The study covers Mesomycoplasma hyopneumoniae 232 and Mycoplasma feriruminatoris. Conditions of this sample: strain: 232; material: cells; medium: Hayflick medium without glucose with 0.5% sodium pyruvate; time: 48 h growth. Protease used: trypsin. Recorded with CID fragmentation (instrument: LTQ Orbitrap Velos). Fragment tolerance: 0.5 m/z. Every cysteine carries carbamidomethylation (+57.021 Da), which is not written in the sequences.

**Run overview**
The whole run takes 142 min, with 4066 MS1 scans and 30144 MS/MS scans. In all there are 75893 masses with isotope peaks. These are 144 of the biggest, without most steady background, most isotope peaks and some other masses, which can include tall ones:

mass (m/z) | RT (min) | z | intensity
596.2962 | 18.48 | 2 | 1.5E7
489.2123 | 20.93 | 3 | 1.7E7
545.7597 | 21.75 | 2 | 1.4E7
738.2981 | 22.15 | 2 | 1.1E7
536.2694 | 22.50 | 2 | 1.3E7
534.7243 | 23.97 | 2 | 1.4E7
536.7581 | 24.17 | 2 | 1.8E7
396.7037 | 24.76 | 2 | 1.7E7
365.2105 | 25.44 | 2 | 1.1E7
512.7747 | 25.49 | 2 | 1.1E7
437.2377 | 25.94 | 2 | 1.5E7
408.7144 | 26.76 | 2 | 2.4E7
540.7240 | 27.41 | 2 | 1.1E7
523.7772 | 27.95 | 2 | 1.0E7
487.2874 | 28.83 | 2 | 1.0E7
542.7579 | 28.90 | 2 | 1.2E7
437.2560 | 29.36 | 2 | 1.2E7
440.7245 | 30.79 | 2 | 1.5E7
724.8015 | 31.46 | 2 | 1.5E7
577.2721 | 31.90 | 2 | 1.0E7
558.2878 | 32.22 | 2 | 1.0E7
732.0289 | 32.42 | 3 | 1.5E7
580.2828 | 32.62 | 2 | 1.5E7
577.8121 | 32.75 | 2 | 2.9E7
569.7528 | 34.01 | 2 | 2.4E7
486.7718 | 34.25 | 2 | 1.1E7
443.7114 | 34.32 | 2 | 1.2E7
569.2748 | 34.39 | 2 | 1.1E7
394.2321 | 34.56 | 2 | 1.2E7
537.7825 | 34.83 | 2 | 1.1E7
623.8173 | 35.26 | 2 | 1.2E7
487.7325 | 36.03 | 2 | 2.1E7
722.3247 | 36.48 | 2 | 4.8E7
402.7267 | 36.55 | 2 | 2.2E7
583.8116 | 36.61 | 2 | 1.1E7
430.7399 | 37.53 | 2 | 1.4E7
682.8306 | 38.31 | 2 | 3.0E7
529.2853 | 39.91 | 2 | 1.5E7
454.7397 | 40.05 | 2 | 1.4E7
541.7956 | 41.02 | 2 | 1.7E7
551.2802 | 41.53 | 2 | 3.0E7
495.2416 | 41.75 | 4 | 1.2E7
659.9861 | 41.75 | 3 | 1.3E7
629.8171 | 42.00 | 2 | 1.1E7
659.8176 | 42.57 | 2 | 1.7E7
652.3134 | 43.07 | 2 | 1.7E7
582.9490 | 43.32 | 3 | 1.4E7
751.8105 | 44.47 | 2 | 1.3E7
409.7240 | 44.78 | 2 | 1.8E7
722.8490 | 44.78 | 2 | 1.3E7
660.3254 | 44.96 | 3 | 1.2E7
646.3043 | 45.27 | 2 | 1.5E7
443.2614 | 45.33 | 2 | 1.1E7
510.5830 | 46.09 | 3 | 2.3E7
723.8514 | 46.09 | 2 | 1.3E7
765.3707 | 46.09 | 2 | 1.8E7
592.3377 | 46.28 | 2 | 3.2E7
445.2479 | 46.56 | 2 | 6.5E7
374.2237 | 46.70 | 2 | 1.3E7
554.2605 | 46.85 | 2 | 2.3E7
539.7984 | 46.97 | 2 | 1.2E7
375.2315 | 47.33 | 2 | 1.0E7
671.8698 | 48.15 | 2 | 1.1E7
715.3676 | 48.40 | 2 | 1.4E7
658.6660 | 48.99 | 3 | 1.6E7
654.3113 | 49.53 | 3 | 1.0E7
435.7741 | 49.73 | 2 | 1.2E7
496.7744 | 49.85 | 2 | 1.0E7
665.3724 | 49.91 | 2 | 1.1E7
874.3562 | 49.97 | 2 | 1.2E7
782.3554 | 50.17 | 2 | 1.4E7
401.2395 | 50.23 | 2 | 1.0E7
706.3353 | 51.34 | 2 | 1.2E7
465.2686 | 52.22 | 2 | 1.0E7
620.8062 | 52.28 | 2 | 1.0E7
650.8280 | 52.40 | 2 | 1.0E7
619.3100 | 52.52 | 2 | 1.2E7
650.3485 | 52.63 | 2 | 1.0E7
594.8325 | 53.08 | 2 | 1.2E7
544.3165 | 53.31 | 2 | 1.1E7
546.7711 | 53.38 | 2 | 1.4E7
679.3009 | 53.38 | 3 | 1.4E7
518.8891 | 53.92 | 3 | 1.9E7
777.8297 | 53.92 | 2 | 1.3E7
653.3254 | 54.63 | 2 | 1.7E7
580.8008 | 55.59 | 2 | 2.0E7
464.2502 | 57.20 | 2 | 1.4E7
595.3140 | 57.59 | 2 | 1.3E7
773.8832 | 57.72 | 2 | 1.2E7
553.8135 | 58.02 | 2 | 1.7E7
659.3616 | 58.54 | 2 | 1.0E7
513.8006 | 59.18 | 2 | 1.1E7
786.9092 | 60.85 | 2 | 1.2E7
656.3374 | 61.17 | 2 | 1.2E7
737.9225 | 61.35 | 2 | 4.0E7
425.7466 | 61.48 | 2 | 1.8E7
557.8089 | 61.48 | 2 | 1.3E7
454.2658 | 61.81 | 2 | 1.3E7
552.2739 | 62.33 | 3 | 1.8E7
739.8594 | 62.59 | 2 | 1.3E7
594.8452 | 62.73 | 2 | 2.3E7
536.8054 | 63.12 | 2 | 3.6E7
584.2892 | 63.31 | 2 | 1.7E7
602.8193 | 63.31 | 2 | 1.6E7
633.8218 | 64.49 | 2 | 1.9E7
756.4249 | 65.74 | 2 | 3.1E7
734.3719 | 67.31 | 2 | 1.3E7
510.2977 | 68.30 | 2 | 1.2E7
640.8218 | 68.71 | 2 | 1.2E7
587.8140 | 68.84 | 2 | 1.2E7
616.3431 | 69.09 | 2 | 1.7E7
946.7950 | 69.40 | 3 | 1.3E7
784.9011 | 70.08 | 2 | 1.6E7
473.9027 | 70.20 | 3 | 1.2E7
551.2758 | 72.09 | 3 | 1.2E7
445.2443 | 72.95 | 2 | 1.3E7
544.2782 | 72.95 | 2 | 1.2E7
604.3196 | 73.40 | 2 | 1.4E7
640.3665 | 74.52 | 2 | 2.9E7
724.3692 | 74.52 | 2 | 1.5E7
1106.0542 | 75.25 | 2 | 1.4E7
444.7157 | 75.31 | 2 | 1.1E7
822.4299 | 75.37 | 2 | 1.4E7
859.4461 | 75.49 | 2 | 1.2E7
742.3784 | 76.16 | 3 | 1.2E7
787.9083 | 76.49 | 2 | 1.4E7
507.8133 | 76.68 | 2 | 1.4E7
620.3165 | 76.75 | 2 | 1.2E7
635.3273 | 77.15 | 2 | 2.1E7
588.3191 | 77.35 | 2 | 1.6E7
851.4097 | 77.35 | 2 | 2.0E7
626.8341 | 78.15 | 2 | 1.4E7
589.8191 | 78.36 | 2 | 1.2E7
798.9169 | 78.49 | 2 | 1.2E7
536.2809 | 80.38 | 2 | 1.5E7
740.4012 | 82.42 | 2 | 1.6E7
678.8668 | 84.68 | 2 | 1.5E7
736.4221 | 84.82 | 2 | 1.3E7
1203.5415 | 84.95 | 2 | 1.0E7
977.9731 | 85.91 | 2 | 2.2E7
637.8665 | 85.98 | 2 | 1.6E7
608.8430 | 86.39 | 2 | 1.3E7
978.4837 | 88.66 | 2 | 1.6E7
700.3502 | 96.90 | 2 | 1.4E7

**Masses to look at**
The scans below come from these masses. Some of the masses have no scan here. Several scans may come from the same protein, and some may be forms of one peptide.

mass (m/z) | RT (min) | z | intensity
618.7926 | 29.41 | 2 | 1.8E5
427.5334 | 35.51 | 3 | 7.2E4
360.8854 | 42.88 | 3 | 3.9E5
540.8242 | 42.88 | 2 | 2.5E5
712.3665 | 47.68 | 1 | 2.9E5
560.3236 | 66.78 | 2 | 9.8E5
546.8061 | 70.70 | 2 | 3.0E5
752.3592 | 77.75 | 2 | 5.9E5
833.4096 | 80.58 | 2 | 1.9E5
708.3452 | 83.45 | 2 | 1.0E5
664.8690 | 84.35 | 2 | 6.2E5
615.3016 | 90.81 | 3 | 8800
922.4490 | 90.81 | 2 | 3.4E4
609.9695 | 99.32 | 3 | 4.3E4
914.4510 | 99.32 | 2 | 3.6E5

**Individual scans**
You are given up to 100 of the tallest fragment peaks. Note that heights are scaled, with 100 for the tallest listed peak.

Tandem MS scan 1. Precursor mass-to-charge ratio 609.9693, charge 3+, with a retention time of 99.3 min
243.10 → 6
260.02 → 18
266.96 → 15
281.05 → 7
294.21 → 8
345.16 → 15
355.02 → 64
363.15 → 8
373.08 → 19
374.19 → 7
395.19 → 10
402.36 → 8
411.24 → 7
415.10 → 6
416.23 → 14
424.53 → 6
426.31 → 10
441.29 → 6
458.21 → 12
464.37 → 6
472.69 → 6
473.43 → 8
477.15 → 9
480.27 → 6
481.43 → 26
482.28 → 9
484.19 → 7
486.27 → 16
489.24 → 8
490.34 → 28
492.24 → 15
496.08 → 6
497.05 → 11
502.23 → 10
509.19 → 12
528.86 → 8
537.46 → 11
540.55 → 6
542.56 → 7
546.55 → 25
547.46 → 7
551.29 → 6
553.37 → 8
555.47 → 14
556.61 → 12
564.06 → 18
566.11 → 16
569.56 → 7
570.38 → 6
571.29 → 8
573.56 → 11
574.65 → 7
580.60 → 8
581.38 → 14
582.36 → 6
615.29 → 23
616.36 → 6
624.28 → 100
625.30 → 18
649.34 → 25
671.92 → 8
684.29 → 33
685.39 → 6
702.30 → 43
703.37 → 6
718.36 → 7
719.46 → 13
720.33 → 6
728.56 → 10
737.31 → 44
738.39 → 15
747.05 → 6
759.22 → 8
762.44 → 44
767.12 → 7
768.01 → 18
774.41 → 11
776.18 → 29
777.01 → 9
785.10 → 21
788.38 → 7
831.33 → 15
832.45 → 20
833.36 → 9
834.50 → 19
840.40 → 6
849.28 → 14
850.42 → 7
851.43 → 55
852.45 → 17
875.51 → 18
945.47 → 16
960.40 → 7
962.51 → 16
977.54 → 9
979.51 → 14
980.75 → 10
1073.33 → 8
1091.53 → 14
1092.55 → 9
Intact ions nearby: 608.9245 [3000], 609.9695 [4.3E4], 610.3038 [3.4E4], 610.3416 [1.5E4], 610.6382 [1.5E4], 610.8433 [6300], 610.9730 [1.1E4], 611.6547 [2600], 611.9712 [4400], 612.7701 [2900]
Peptide: MQILESFQNLDNTFK, probability 99%
What each peak is:
mz,ion
624.28,y5
851.43,y7
737.31,y6
702.30,b6
684.29,b6-18
490.34,y8^2+
615.29,b5
785.10,y13^2+
373.08,b3
768.01,b13^2+
564.06,y9^2+
260.02,b2
625.30,y5 iso1
852.45,y7 iso1
486.27,b4
831.33,b7-18
345.16,a3
492.24,y4-17
738.39,y6 iso1
849.28,b7 or y14^2+
979.51,y8
1091.53,b9
509.19,y4
458.21,a4
395.19,y3
728.56,y12^2+
426.31,y7^2+
977.54,b8
1092.55,b9 iso1
489.24,b8^2+
671.92,y11^2+
294.21,y2
960.40,b8-17
374.19,b3 iso1
703.37,b6 iso1
616.36,b5 iso1

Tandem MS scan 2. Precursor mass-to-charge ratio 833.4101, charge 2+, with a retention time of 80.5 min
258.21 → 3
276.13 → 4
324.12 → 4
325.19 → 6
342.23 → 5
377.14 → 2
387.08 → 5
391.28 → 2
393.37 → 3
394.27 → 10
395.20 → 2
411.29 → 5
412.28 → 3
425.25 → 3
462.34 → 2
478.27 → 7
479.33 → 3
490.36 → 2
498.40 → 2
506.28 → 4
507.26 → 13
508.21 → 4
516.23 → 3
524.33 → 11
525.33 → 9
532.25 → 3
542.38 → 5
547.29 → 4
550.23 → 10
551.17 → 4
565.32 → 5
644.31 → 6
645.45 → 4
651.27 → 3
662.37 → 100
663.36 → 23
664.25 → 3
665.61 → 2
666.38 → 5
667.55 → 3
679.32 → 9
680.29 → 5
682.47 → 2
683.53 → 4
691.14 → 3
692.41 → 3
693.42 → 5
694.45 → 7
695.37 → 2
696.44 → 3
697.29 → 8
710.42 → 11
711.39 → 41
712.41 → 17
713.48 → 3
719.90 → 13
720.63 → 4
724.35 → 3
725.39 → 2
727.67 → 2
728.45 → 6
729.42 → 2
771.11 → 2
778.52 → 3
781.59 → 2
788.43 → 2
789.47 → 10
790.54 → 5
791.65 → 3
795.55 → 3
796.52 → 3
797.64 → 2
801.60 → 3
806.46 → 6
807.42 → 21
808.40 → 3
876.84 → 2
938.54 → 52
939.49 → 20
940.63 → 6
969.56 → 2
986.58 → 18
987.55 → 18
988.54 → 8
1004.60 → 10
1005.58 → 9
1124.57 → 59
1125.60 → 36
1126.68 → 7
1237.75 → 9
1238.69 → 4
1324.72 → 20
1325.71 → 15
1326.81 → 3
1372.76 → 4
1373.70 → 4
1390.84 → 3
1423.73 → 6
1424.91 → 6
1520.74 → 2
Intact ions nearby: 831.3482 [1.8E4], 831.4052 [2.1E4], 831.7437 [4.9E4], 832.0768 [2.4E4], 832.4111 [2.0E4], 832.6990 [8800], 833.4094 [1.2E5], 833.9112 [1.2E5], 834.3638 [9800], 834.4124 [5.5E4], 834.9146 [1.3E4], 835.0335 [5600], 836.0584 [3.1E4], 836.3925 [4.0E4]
Peptide: QNVSLWIYPSSDEK, probability 99%
What each peak is:
mz,ion
662.37,y6
1124.57,y9
938.54,y8
711.39,b6-17
1125.60,y9 iso1
663.36,y6 iso1
807.42,y7-18
939.49,y8 iso1
1324.72,y11
986.58,b8-18
712.41,b6-17 iso1
1325.71,y11 iso1
710.42,b6-18
524.33,b5-18
1004.60,b8
1237.75,y10
478.27,y4
644.31,y6-18
728.45,b6
1424.91,y12 iso1
1423.73,y12
325.19,b3-17
342.23,b3
411.29,b4-18
565.32,y5
542.38,b5
1372.76,b12-18
276.13,y2
547.29,y5-18
1238.69,y10 iso1
1390.84,b12
258.21,y2-18
391.28,y3
729.42,b6 iso1

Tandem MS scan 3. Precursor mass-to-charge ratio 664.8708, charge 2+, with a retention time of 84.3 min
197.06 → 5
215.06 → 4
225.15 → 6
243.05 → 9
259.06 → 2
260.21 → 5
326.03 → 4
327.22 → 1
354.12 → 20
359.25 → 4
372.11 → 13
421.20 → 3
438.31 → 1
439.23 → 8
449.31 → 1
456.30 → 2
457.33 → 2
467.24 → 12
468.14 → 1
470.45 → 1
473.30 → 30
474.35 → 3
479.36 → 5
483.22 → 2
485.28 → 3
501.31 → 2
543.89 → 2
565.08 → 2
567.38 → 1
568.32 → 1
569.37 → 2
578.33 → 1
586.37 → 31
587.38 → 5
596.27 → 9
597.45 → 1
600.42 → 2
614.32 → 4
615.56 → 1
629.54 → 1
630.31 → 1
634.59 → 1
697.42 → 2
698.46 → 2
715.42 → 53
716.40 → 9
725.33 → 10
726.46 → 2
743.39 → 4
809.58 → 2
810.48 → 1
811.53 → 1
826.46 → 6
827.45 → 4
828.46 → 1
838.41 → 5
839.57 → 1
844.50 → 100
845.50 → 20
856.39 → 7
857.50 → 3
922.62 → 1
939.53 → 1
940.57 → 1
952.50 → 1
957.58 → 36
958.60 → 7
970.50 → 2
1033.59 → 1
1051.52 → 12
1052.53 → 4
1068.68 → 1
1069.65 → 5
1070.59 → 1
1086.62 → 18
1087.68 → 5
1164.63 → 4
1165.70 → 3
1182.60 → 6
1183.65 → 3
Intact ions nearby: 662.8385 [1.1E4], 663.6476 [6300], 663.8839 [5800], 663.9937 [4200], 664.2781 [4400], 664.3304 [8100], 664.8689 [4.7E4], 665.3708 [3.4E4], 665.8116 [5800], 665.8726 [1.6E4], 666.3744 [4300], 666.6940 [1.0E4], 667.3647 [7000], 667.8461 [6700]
Peptide: ELEIEELNVIK, probability 99%
What each peak is:
mz,ion
844.50,y7
715.42,y6
957.58,y8
586.37,y5
473.30,y4
354.12,b3-18
845.50,y7 iso1
1086.62,y9
372.11,b3
467.24,b4-18
1051.52,b9-18
725.33,b6-18
596.27,b5-18
243.05,b2
716.40,y6 iso1
856.39,b7
958.60,y8 iso1
225.15,b2-18
826.46,y7-18
479.36,y8^2+
587.38,y5 iso1
260.21,y2
838.41,b7-18
1087.68,y9 iso1
359.25,y3
215.06,a2
743.39,b6
1164.63,b10-18
614.32,b5
474.35,y4 iso1
485.28,b4
857.50,b7 iso1
456.30,y4-17
698.46,y6-17
569.37,y5-17
726.46,b6-18 iso1
839.57,b7-18 iso1
468.14,b4-18 iso1
597.45,b5-18 iso1

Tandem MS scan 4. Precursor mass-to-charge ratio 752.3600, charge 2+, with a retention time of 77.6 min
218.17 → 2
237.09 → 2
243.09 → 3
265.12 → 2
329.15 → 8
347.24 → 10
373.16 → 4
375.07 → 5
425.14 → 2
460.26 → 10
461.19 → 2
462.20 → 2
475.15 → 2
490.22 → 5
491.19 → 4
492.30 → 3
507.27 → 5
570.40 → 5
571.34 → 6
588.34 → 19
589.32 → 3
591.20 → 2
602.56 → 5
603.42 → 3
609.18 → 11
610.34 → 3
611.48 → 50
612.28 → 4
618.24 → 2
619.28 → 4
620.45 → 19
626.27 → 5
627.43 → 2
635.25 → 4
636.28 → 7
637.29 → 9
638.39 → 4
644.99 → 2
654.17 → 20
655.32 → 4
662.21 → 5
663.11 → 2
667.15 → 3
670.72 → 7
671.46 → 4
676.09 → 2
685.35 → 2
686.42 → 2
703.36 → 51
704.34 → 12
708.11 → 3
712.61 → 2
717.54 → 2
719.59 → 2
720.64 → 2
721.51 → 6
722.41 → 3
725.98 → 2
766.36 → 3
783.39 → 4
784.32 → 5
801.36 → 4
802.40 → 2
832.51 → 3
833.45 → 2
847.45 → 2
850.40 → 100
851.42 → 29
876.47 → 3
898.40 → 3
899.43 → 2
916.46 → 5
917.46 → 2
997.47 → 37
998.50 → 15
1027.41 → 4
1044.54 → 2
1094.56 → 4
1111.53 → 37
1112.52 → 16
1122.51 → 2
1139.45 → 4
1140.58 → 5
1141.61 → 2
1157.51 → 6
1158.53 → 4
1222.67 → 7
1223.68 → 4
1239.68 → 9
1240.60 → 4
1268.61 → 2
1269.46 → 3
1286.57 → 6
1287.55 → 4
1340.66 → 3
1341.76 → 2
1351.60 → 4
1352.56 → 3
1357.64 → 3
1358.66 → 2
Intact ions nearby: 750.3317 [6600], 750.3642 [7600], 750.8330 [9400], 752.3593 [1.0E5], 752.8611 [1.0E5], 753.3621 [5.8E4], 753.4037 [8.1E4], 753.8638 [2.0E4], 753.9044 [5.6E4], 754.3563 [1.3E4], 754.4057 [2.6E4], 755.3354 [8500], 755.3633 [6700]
Peptide: YTQNFFDQIEAK, probability 99%
What each peak is:
mz,ion
850.40,y7
703.36,y6
611.48,y10-18^2+
997.47,y8
1111.53,y9
851.42,y7 iso1
654.17,b5
620.45,y10^2+
588.34,y5
1112.52,y9 iso1
998.50,y8 iso1
704.34,y6 iso1
460.26,y4
347.24,y3
637.29,b5-17
1239.68,y10
329.15,y3-18
636.28,b5-18
1157.51,b9
571.34,y5-17
1286.57,b10
375.07,b3-18
916.46,b7
507.27,b4
1140.58,b9-17
490.22,b4-17
626.27,a5
784.32,b6-17
655.32,b5 iso1
1158.53,b9 iso1
1240.60,y10 iso1
783.39,b6-18
1027.41,b8-17
1139.45,b9-18
1287.55,b10 iso1
801.36,b6
638.39,b5-17 iso1
898.40,b7-18
1357.64,b11
589.32,y5 iso1
1269.46,b10-17
685.35,y6-18
218.17,y2
1044.54,b8
1358.66,b11 iso1
802.40,b6 iso1
1141.61,b9-17 iso1
237.09,a2
265.12,b2
1268.61,b10-18
917.46,b7 iso1
461.19,y4 iso1

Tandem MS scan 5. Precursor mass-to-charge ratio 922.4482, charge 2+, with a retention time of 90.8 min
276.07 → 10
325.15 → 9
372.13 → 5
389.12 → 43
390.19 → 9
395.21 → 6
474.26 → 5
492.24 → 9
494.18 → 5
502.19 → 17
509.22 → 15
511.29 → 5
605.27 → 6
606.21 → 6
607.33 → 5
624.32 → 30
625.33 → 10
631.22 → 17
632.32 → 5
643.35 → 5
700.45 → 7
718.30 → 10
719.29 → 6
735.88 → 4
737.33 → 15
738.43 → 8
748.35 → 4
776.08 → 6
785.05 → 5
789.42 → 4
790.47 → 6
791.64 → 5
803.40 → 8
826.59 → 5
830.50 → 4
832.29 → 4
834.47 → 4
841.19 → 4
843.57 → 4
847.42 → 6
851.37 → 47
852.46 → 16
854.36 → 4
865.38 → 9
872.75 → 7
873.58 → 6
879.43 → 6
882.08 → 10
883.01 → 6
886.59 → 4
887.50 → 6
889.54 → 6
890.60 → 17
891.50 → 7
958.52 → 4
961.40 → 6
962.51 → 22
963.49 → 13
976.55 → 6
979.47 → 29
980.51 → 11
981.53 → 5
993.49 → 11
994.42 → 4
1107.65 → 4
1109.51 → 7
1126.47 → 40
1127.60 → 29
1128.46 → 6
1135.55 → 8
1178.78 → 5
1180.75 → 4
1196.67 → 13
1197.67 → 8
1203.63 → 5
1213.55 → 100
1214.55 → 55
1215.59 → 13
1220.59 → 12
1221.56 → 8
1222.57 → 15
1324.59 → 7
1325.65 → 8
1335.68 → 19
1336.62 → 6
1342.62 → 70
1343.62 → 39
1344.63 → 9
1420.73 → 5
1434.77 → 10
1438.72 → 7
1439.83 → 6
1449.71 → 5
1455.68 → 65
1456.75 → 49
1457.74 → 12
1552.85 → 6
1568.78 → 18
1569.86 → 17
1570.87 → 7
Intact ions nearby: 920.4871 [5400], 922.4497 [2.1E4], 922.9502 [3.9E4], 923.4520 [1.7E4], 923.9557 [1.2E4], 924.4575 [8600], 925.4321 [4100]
Compared with scan 1, this peptide measures about 16.00 Da heavier. The peaks in common include scan 1's y3, y4, y5, y6, y7, y8 and y13^2+. Shifted by that mass: that scan's b2 to 276.07, b3 to 389.12, b4 to 502.19, b5 to 631.22, b6 to 718.30.
Peptide: M[Oxidation]QILESFQNLDNTFK, probability 99%
What each peak is:
mz,ion
1213.55,y10
1342.62,y11
1455.68,y12
1214.55,y10 iso1
1456.75,y12 iso1
851.37,y7
389.12,b3
1126.47,y9
1343.62,y11 iso1
624.32,y5
1127.60,y9 iso1
979.47,y8
962.51,y8-17
1335.68,b11
1568.78,y13
631.22,b5
1569.86,y13 iso1
502.19,b4
852.46,y7 iso1
737.33,y6
509.22,y4
963.49,y8-17 iso1
1220.59,b10
980.51,y8 iso1
993.49,b8
625.33,y5 iso1
718.30,b6
276.07,b2
390.19,b3 iso1
865.38,b7
492.24,y4-17
738.43,y6 iso1
1325.65,y11-17
1221.56,b10 iso1
1438.72,y12-17
1324.59,y11-18
1109.51,y9-17
395.21,y3
847.42,b7-18
961.40,y8-18
1439.83,y12-17 iso1
1336.62,b11 iso1
606.21,y5-18
1203.63,b10-17
632.32,b5 iso1
372.13,b3-17
1449.71,b12
785.05,y13^2+
474.26,a4
994.42,b8 iso1

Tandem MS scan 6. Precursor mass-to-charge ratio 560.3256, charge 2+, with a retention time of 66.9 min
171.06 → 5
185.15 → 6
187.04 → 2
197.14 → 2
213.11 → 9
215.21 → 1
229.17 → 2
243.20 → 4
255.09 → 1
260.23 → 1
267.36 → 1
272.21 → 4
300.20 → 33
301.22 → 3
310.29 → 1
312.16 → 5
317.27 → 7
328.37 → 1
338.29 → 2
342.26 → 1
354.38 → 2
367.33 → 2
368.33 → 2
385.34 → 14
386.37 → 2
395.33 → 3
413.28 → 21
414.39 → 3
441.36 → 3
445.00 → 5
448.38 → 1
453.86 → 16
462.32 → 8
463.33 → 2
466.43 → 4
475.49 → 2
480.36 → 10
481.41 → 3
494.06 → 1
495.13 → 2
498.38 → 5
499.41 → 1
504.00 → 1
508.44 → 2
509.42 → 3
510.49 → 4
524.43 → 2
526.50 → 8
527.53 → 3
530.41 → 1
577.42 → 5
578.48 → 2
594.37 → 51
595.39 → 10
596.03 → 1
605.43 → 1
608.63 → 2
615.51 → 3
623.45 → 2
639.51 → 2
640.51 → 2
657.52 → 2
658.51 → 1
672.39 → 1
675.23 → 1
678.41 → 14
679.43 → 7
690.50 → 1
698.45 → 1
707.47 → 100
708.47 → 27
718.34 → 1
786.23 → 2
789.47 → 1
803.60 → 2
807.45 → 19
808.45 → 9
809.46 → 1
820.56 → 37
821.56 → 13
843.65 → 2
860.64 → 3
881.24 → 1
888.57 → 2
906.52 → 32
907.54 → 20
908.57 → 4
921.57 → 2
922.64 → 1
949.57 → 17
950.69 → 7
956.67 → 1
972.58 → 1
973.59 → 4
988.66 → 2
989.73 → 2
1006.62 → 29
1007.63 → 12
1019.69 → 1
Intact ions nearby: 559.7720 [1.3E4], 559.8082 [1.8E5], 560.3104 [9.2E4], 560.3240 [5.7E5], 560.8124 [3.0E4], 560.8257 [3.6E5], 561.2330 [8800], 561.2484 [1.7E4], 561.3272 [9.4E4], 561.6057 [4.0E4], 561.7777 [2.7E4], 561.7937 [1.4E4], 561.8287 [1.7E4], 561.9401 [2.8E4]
Peptide: IGEIINYGIK, probability 99%
What each peak is:
mz,ion
707.47,y6
594.37,y5
820.56,y7
300.20,b3
1006.62,y9
708.47,y6 iso1
413.28,b4
949.57,y8
385.34,a4
821.56,y7 iso1
1007.63,y9 iso1
480.36,y4
595.39,y5 iso1
462.32,y4-18
526.50,b5
950.69,y8 iso1
317.27,y3
577.42,y5-17
171.06,b2
498.38,a5
973.59,b9
272.21,a3
243.20,y2-17
481.41,y4 iso1
414.39,b4 iso1
527.53,b5 iso1
860.64,b8
395.33,b4-18
354.38,y6^2+
640.51,b6
988.66,y9-18
578.48,y5-17 iso1
508.44,b5-18
989.73,y9-18 iso1

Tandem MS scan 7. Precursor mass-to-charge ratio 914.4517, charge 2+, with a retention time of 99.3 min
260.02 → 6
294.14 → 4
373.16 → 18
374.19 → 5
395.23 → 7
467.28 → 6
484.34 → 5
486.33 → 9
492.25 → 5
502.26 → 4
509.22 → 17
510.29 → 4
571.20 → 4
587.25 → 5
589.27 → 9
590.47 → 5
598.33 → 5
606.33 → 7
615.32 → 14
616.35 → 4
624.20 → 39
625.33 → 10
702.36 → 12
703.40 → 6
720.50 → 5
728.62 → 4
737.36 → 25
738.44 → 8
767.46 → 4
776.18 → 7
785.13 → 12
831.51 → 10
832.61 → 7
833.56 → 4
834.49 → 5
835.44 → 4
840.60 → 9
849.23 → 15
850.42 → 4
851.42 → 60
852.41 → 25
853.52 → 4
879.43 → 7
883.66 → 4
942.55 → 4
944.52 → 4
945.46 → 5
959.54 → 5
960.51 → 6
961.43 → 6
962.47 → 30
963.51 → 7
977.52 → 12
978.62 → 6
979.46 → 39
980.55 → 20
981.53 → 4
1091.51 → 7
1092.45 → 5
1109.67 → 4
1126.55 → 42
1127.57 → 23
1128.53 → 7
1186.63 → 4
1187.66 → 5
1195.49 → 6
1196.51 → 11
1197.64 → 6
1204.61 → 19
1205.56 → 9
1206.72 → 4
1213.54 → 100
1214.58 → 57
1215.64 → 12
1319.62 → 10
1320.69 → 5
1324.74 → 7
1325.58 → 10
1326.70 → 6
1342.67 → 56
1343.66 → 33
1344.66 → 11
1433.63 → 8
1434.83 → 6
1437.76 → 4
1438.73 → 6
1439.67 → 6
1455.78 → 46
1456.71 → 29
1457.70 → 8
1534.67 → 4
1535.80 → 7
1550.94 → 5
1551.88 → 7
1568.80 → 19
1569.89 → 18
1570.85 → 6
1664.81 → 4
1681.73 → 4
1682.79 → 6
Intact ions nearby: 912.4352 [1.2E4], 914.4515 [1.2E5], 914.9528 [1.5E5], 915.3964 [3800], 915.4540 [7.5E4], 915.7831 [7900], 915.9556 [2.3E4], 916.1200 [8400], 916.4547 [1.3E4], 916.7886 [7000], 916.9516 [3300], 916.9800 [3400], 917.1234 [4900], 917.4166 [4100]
The same neutral mass as scan 1, in a different charge state and at about the same time. Recurring here: that scan's y2, y3, y4, y5, y6, y7, y8 and y13^2+.
Peptide: MQILESFQNLDNTFK, probability 99%
What each peak is:
mz,ion
1213.54,y10
851.42,y7
1214.58,y10 iso1
1342.67,y11
1455.78,y12
1126.55,y9
624.20,y5
979.46,y8
1343.66,y11 iso1
962.47,y8-17
1456.71,y12 iso1
737.36,y6
852.41,y7 iso1
1127.57,y9 iso1
980.55,y8 iso1
1204.61,b10
1568.80,y13
373.16,b3
1569.89,y13 iso1
509.22,y4
849.23,y14^2+ or b7
615.32,b5
702.36,b6
977.52,b8
785.13,y13^2+
1196.51,y10-17
1325.58,y11-17
831.51,b7-18
1319.62,b11
625.33,y5 iso1
486.33,b4
1205.56,b10 iso1
1433.63,b12
738.44,y6 iso1
1091.51,b9
395.23,y3
963.51,y8-17 iso1
606.33,y5-18
832.61,b7-18 iso1
703.40,b6 iso1
961.43,y8-18
1438.73,y12-17
978.62,b8 iso1
960.51,b8-17
1195.49,y10-18
260.02,b2
1439.67,y12-17 iso1
1326.70,y11-17 iso1
1197.64,y10-17 iso1
1434.83,b12 iso1
374.19,b3 iso1
834.49,y7-17
1187.66,b10-17
959.54,b8-18
1092.45,b9 iso1
1320.69,b11 iso1
492.25,y4-17
587.25,a5
598.33,b5-17
1186.63,b10-18
1534.67,b13
1437.76,y12-18
510.29,y4 iso1
294.14,y2
616.35,b5 iso1
1664.81,b14-17
1681.73,b14

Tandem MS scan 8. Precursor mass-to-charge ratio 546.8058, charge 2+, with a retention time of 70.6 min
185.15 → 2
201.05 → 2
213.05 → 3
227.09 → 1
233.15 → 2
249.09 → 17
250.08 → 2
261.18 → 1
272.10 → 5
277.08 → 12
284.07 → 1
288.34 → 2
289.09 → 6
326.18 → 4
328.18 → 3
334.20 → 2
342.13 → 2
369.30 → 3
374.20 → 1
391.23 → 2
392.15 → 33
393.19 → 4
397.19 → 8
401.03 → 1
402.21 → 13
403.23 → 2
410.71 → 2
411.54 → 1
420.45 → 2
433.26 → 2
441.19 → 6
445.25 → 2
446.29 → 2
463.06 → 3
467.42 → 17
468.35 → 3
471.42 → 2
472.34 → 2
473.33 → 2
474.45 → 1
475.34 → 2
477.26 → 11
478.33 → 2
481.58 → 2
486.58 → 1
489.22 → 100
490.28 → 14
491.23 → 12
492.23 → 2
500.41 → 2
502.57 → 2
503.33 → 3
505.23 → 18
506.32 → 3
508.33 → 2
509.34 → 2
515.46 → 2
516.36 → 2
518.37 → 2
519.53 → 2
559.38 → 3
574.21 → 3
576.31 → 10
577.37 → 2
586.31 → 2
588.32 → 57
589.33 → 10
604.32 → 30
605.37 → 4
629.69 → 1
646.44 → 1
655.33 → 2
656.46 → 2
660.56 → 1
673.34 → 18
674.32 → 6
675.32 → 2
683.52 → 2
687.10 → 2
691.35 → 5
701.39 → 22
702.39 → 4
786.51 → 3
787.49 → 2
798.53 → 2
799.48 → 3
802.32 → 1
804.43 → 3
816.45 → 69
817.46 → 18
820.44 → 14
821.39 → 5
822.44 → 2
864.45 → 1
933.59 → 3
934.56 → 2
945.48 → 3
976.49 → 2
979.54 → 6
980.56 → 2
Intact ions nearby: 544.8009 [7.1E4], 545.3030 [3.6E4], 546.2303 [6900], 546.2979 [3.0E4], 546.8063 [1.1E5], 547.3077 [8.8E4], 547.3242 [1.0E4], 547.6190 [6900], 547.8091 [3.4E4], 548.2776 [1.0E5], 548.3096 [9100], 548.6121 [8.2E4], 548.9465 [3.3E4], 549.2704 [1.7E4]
Peptide: IYDLVSLNR, probability 99%
What each peak is:
mz,ion
489.22,y4
816.45,y7
588.32,y5
392.15,b3
604.32,b5
701.39,y6
505.23,b4
673.34,b6-18
817.46,y7 iso1
249.09,a2
490.28,y4 iso1
402.21,y3
277.08,b2
477.26,a4
589.33,y5 iso1
576.31,a5
674.32,b6-18 iso1
289.09,y2
979.54,y8
691.35,b6
272.10,y2-17
605.37,b5 iso1
393.19,b3 iso1
702.39,y6 iso1
506.32,b4 iso1
804.43,b7
786.51,b7-18
799.48,y7-17
586.31,b5-18
403.23,y3 iso1
980.56,y8 iso1
787.49,b7-18 iso1

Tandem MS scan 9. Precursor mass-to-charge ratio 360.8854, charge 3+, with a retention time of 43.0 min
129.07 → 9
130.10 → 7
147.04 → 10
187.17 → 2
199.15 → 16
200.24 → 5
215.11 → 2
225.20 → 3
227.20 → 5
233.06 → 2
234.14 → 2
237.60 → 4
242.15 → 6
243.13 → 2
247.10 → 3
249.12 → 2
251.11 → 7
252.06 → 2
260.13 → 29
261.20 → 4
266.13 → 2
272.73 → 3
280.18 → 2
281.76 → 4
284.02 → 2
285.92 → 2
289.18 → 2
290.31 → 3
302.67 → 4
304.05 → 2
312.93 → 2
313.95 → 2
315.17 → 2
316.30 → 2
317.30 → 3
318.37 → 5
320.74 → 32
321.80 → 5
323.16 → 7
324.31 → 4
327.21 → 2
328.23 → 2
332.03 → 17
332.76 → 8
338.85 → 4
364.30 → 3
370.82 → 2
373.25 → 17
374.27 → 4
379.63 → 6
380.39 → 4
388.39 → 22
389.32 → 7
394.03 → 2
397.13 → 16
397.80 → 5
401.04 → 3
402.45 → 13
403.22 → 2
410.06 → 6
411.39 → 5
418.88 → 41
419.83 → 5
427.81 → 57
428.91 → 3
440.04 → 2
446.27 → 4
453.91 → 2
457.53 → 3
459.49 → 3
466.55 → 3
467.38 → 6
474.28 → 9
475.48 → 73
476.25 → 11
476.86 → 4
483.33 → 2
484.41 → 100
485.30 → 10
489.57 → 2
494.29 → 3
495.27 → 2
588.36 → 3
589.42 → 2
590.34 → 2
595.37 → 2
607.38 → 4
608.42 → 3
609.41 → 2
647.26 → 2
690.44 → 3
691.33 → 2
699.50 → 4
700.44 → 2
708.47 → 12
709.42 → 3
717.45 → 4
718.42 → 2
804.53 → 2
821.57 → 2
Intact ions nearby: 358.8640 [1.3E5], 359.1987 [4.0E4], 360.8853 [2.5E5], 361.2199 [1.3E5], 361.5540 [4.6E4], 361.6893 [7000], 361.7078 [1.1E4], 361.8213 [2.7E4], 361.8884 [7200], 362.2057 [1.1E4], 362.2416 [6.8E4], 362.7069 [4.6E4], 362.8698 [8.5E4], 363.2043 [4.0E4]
Peptide: LIHENTLLK, probability 99%
What each peak is:
mz,ion
484.41,y8^2+
475.48,y8-18^2+
427.81,y7^2+
418.88,y7-18^2+
260.13,y2
373.25,y3
199.15,a2
402.45,b7-18^2+
708.47,b6
147.04,y1
474.28,y4
129.07,y1-18
242.15,y2-18
227.20,b2
607.38,b5
717.45,y6
374.27,y3 iso1
237.60,y4^2+
709.42,b6 iso1
247.10,b4^2+
588.36,y5
718.42,y6 iso1

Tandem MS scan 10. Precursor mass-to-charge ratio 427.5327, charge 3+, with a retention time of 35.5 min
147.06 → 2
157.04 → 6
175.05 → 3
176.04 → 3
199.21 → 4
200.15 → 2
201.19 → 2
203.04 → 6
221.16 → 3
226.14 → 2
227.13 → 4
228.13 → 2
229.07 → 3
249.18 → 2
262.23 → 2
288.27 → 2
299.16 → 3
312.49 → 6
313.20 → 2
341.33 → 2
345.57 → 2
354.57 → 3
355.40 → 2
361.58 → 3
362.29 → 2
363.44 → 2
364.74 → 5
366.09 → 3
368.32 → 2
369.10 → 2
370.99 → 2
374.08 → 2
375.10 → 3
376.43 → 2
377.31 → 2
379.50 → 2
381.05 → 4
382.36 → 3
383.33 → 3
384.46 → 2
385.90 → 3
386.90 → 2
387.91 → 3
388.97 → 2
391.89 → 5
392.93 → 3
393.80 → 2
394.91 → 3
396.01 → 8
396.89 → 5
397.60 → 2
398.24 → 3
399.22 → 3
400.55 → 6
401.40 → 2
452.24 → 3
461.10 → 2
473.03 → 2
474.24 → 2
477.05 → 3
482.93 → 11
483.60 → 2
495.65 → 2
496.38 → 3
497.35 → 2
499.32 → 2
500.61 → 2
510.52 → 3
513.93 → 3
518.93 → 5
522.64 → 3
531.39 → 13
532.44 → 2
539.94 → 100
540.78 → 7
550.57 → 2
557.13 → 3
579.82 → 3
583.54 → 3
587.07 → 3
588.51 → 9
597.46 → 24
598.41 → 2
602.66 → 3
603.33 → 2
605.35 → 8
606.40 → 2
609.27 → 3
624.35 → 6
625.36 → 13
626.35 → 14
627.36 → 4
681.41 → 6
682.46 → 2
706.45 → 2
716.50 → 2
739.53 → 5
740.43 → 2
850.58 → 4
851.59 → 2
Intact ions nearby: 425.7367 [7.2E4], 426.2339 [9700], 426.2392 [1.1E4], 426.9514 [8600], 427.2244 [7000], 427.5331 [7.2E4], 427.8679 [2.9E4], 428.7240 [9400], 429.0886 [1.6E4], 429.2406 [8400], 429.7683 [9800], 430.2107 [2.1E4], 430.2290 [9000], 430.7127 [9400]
Peptide: no confident match

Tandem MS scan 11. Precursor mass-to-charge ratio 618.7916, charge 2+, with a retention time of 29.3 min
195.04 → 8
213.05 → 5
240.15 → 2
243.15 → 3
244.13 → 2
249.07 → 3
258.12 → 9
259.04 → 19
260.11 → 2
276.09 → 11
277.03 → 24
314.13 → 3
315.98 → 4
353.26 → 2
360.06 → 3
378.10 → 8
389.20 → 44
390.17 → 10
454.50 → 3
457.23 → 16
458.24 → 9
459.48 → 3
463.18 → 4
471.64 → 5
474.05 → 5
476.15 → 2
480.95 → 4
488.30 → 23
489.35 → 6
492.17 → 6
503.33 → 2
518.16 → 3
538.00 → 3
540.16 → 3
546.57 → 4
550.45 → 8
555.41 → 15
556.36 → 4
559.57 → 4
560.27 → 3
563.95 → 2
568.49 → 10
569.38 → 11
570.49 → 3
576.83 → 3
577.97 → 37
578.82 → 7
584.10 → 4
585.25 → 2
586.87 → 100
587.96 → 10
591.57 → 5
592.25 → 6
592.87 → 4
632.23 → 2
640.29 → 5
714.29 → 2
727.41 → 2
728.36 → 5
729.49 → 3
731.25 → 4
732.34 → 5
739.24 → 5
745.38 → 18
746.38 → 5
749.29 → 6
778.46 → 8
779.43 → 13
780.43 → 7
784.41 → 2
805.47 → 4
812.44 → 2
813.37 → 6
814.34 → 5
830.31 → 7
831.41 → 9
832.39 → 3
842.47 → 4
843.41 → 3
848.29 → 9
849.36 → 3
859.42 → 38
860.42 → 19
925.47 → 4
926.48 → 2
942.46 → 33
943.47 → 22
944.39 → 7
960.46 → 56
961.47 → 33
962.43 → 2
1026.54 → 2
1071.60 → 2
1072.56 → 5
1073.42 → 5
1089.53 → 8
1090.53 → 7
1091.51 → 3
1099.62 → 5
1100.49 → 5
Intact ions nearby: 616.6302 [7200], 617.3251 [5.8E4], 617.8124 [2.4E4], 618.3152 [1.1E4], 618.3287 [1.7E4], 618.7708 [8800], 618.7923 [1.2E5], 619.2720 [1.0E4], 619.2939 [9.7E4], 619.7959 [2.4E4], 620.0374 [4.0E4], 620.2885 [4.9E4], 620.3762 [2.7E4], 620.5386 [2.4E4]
Peptide: M[Oxidation]ETNQEVLEK, probability 99%
What each peak is:
mz,ion
960.46,y8
389.20,y3
859.42,y7
277.03,b2
488.30,y4
860.42,y7 iso1
259.04,b2-18
745.38,y6
276.09,y2
390.17,y3 iso1
258.12,y2-18
848.29,b7
378.10,b3
1089.53,y9
830.31,b7-18
749.29,b6
492.17,b4
592.25,a5
489.35,y4 iso1
728.36,y6-17
746.38,y6 iso1
474.05,b4-18
731.25,b6-18
249.07,a2
360.06,b3-18
729.49,y6-17 iso1
849.36,b7 iso1
1071.60,y9-18
727.41,y6-18

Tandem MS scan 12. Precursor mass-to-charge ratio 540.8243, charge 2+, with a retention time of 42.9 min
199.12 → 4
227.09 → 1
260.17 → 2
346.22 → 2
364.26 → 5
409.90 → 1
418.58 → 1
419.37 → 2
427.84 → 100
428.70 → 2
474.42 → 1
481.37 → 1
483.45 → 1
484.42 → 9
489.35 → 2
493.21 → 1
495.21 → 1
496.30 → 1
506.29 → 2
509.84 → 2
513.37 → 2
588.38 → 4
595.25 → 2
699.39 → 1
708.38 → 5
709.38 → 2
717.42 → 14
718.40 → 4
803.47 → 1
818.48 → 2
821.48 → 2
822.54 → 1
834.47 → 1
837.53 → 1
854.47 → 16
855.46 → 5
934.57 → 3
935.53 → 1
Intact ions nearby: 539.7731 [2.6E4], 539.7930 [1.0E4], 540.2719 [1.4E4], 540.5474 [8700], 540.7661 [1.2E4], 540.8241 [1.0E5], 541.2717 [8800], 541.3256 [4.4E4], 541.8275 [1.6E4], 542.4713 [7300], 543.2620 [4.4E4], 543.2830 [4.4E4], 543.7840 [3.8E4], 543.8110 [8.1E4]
The same neutral mass as scan 9, in a different charge state and at about the same time. Recurring here: scan 9's b6, y5, y6, y7^2+ and y8^2+.
Peptide: LIHENTLLK, probability 99%
What each peak is:
mz,ion
427.84,y7^2+
854.47,y7
717.42,y6
484.42,y8^2+
364.26,b3
708.38,b6
855.46,y7 iso1
588.38,y5
718.40,y6 iso1
199.12,a2
934.57,b8
821.48,b7
346.22,b3-18
709.38,b6 iso1
935.53,b8 iso1
822.54,b7 iso1

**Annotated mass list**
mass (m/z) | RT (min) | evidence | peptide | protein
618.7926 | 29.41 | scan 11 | M[Oxidation]ETNQEVLEK | mhp480
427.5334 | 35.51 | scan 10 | unassigned | -
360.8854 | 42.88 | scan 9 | LIHENTLLK | mhp480
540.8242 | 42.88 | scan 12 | LIHENTLLK | mhp480
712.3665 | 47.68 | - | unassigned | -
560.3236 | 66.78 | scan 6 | IGEIINYGIK | mhp480
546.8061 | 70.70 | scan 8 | IYDLVSLNR | mhp480
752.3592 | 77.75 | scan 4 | YTQNFFDQIEAK | mhp480
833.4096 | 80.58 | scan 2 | QNVSLWIYPSSDEK | mhp480
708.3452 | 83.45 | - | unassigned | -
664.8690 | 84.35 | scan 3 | ELEIEELNVIK | mhp480
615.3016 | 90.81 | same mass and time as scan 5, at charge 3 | M[Oxidation]QILESFQNLDNTFK | mhp480
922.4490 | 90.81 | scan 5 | M[Oxidation]QILESFQNLDNTFK | mhp480
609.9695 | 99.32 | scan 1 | MQILESFQNLDNTFK | mhp480
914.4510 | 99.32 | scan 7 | MQILESFQNLDNTFK | mhp480

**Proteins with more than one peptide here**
- Scans 1, 2, 3, 4, 5, 6, 7, 8, 9, 11 and 12: 8 peptides of ATP synthase gamma chain (mhp480, Q600H5, Mesomycoplasma hyopneumoniae). These scans cover residues 16-24, 76-101, 128-142, 147-156, 189-198, 244-252 and 271-281 of its 288 residues.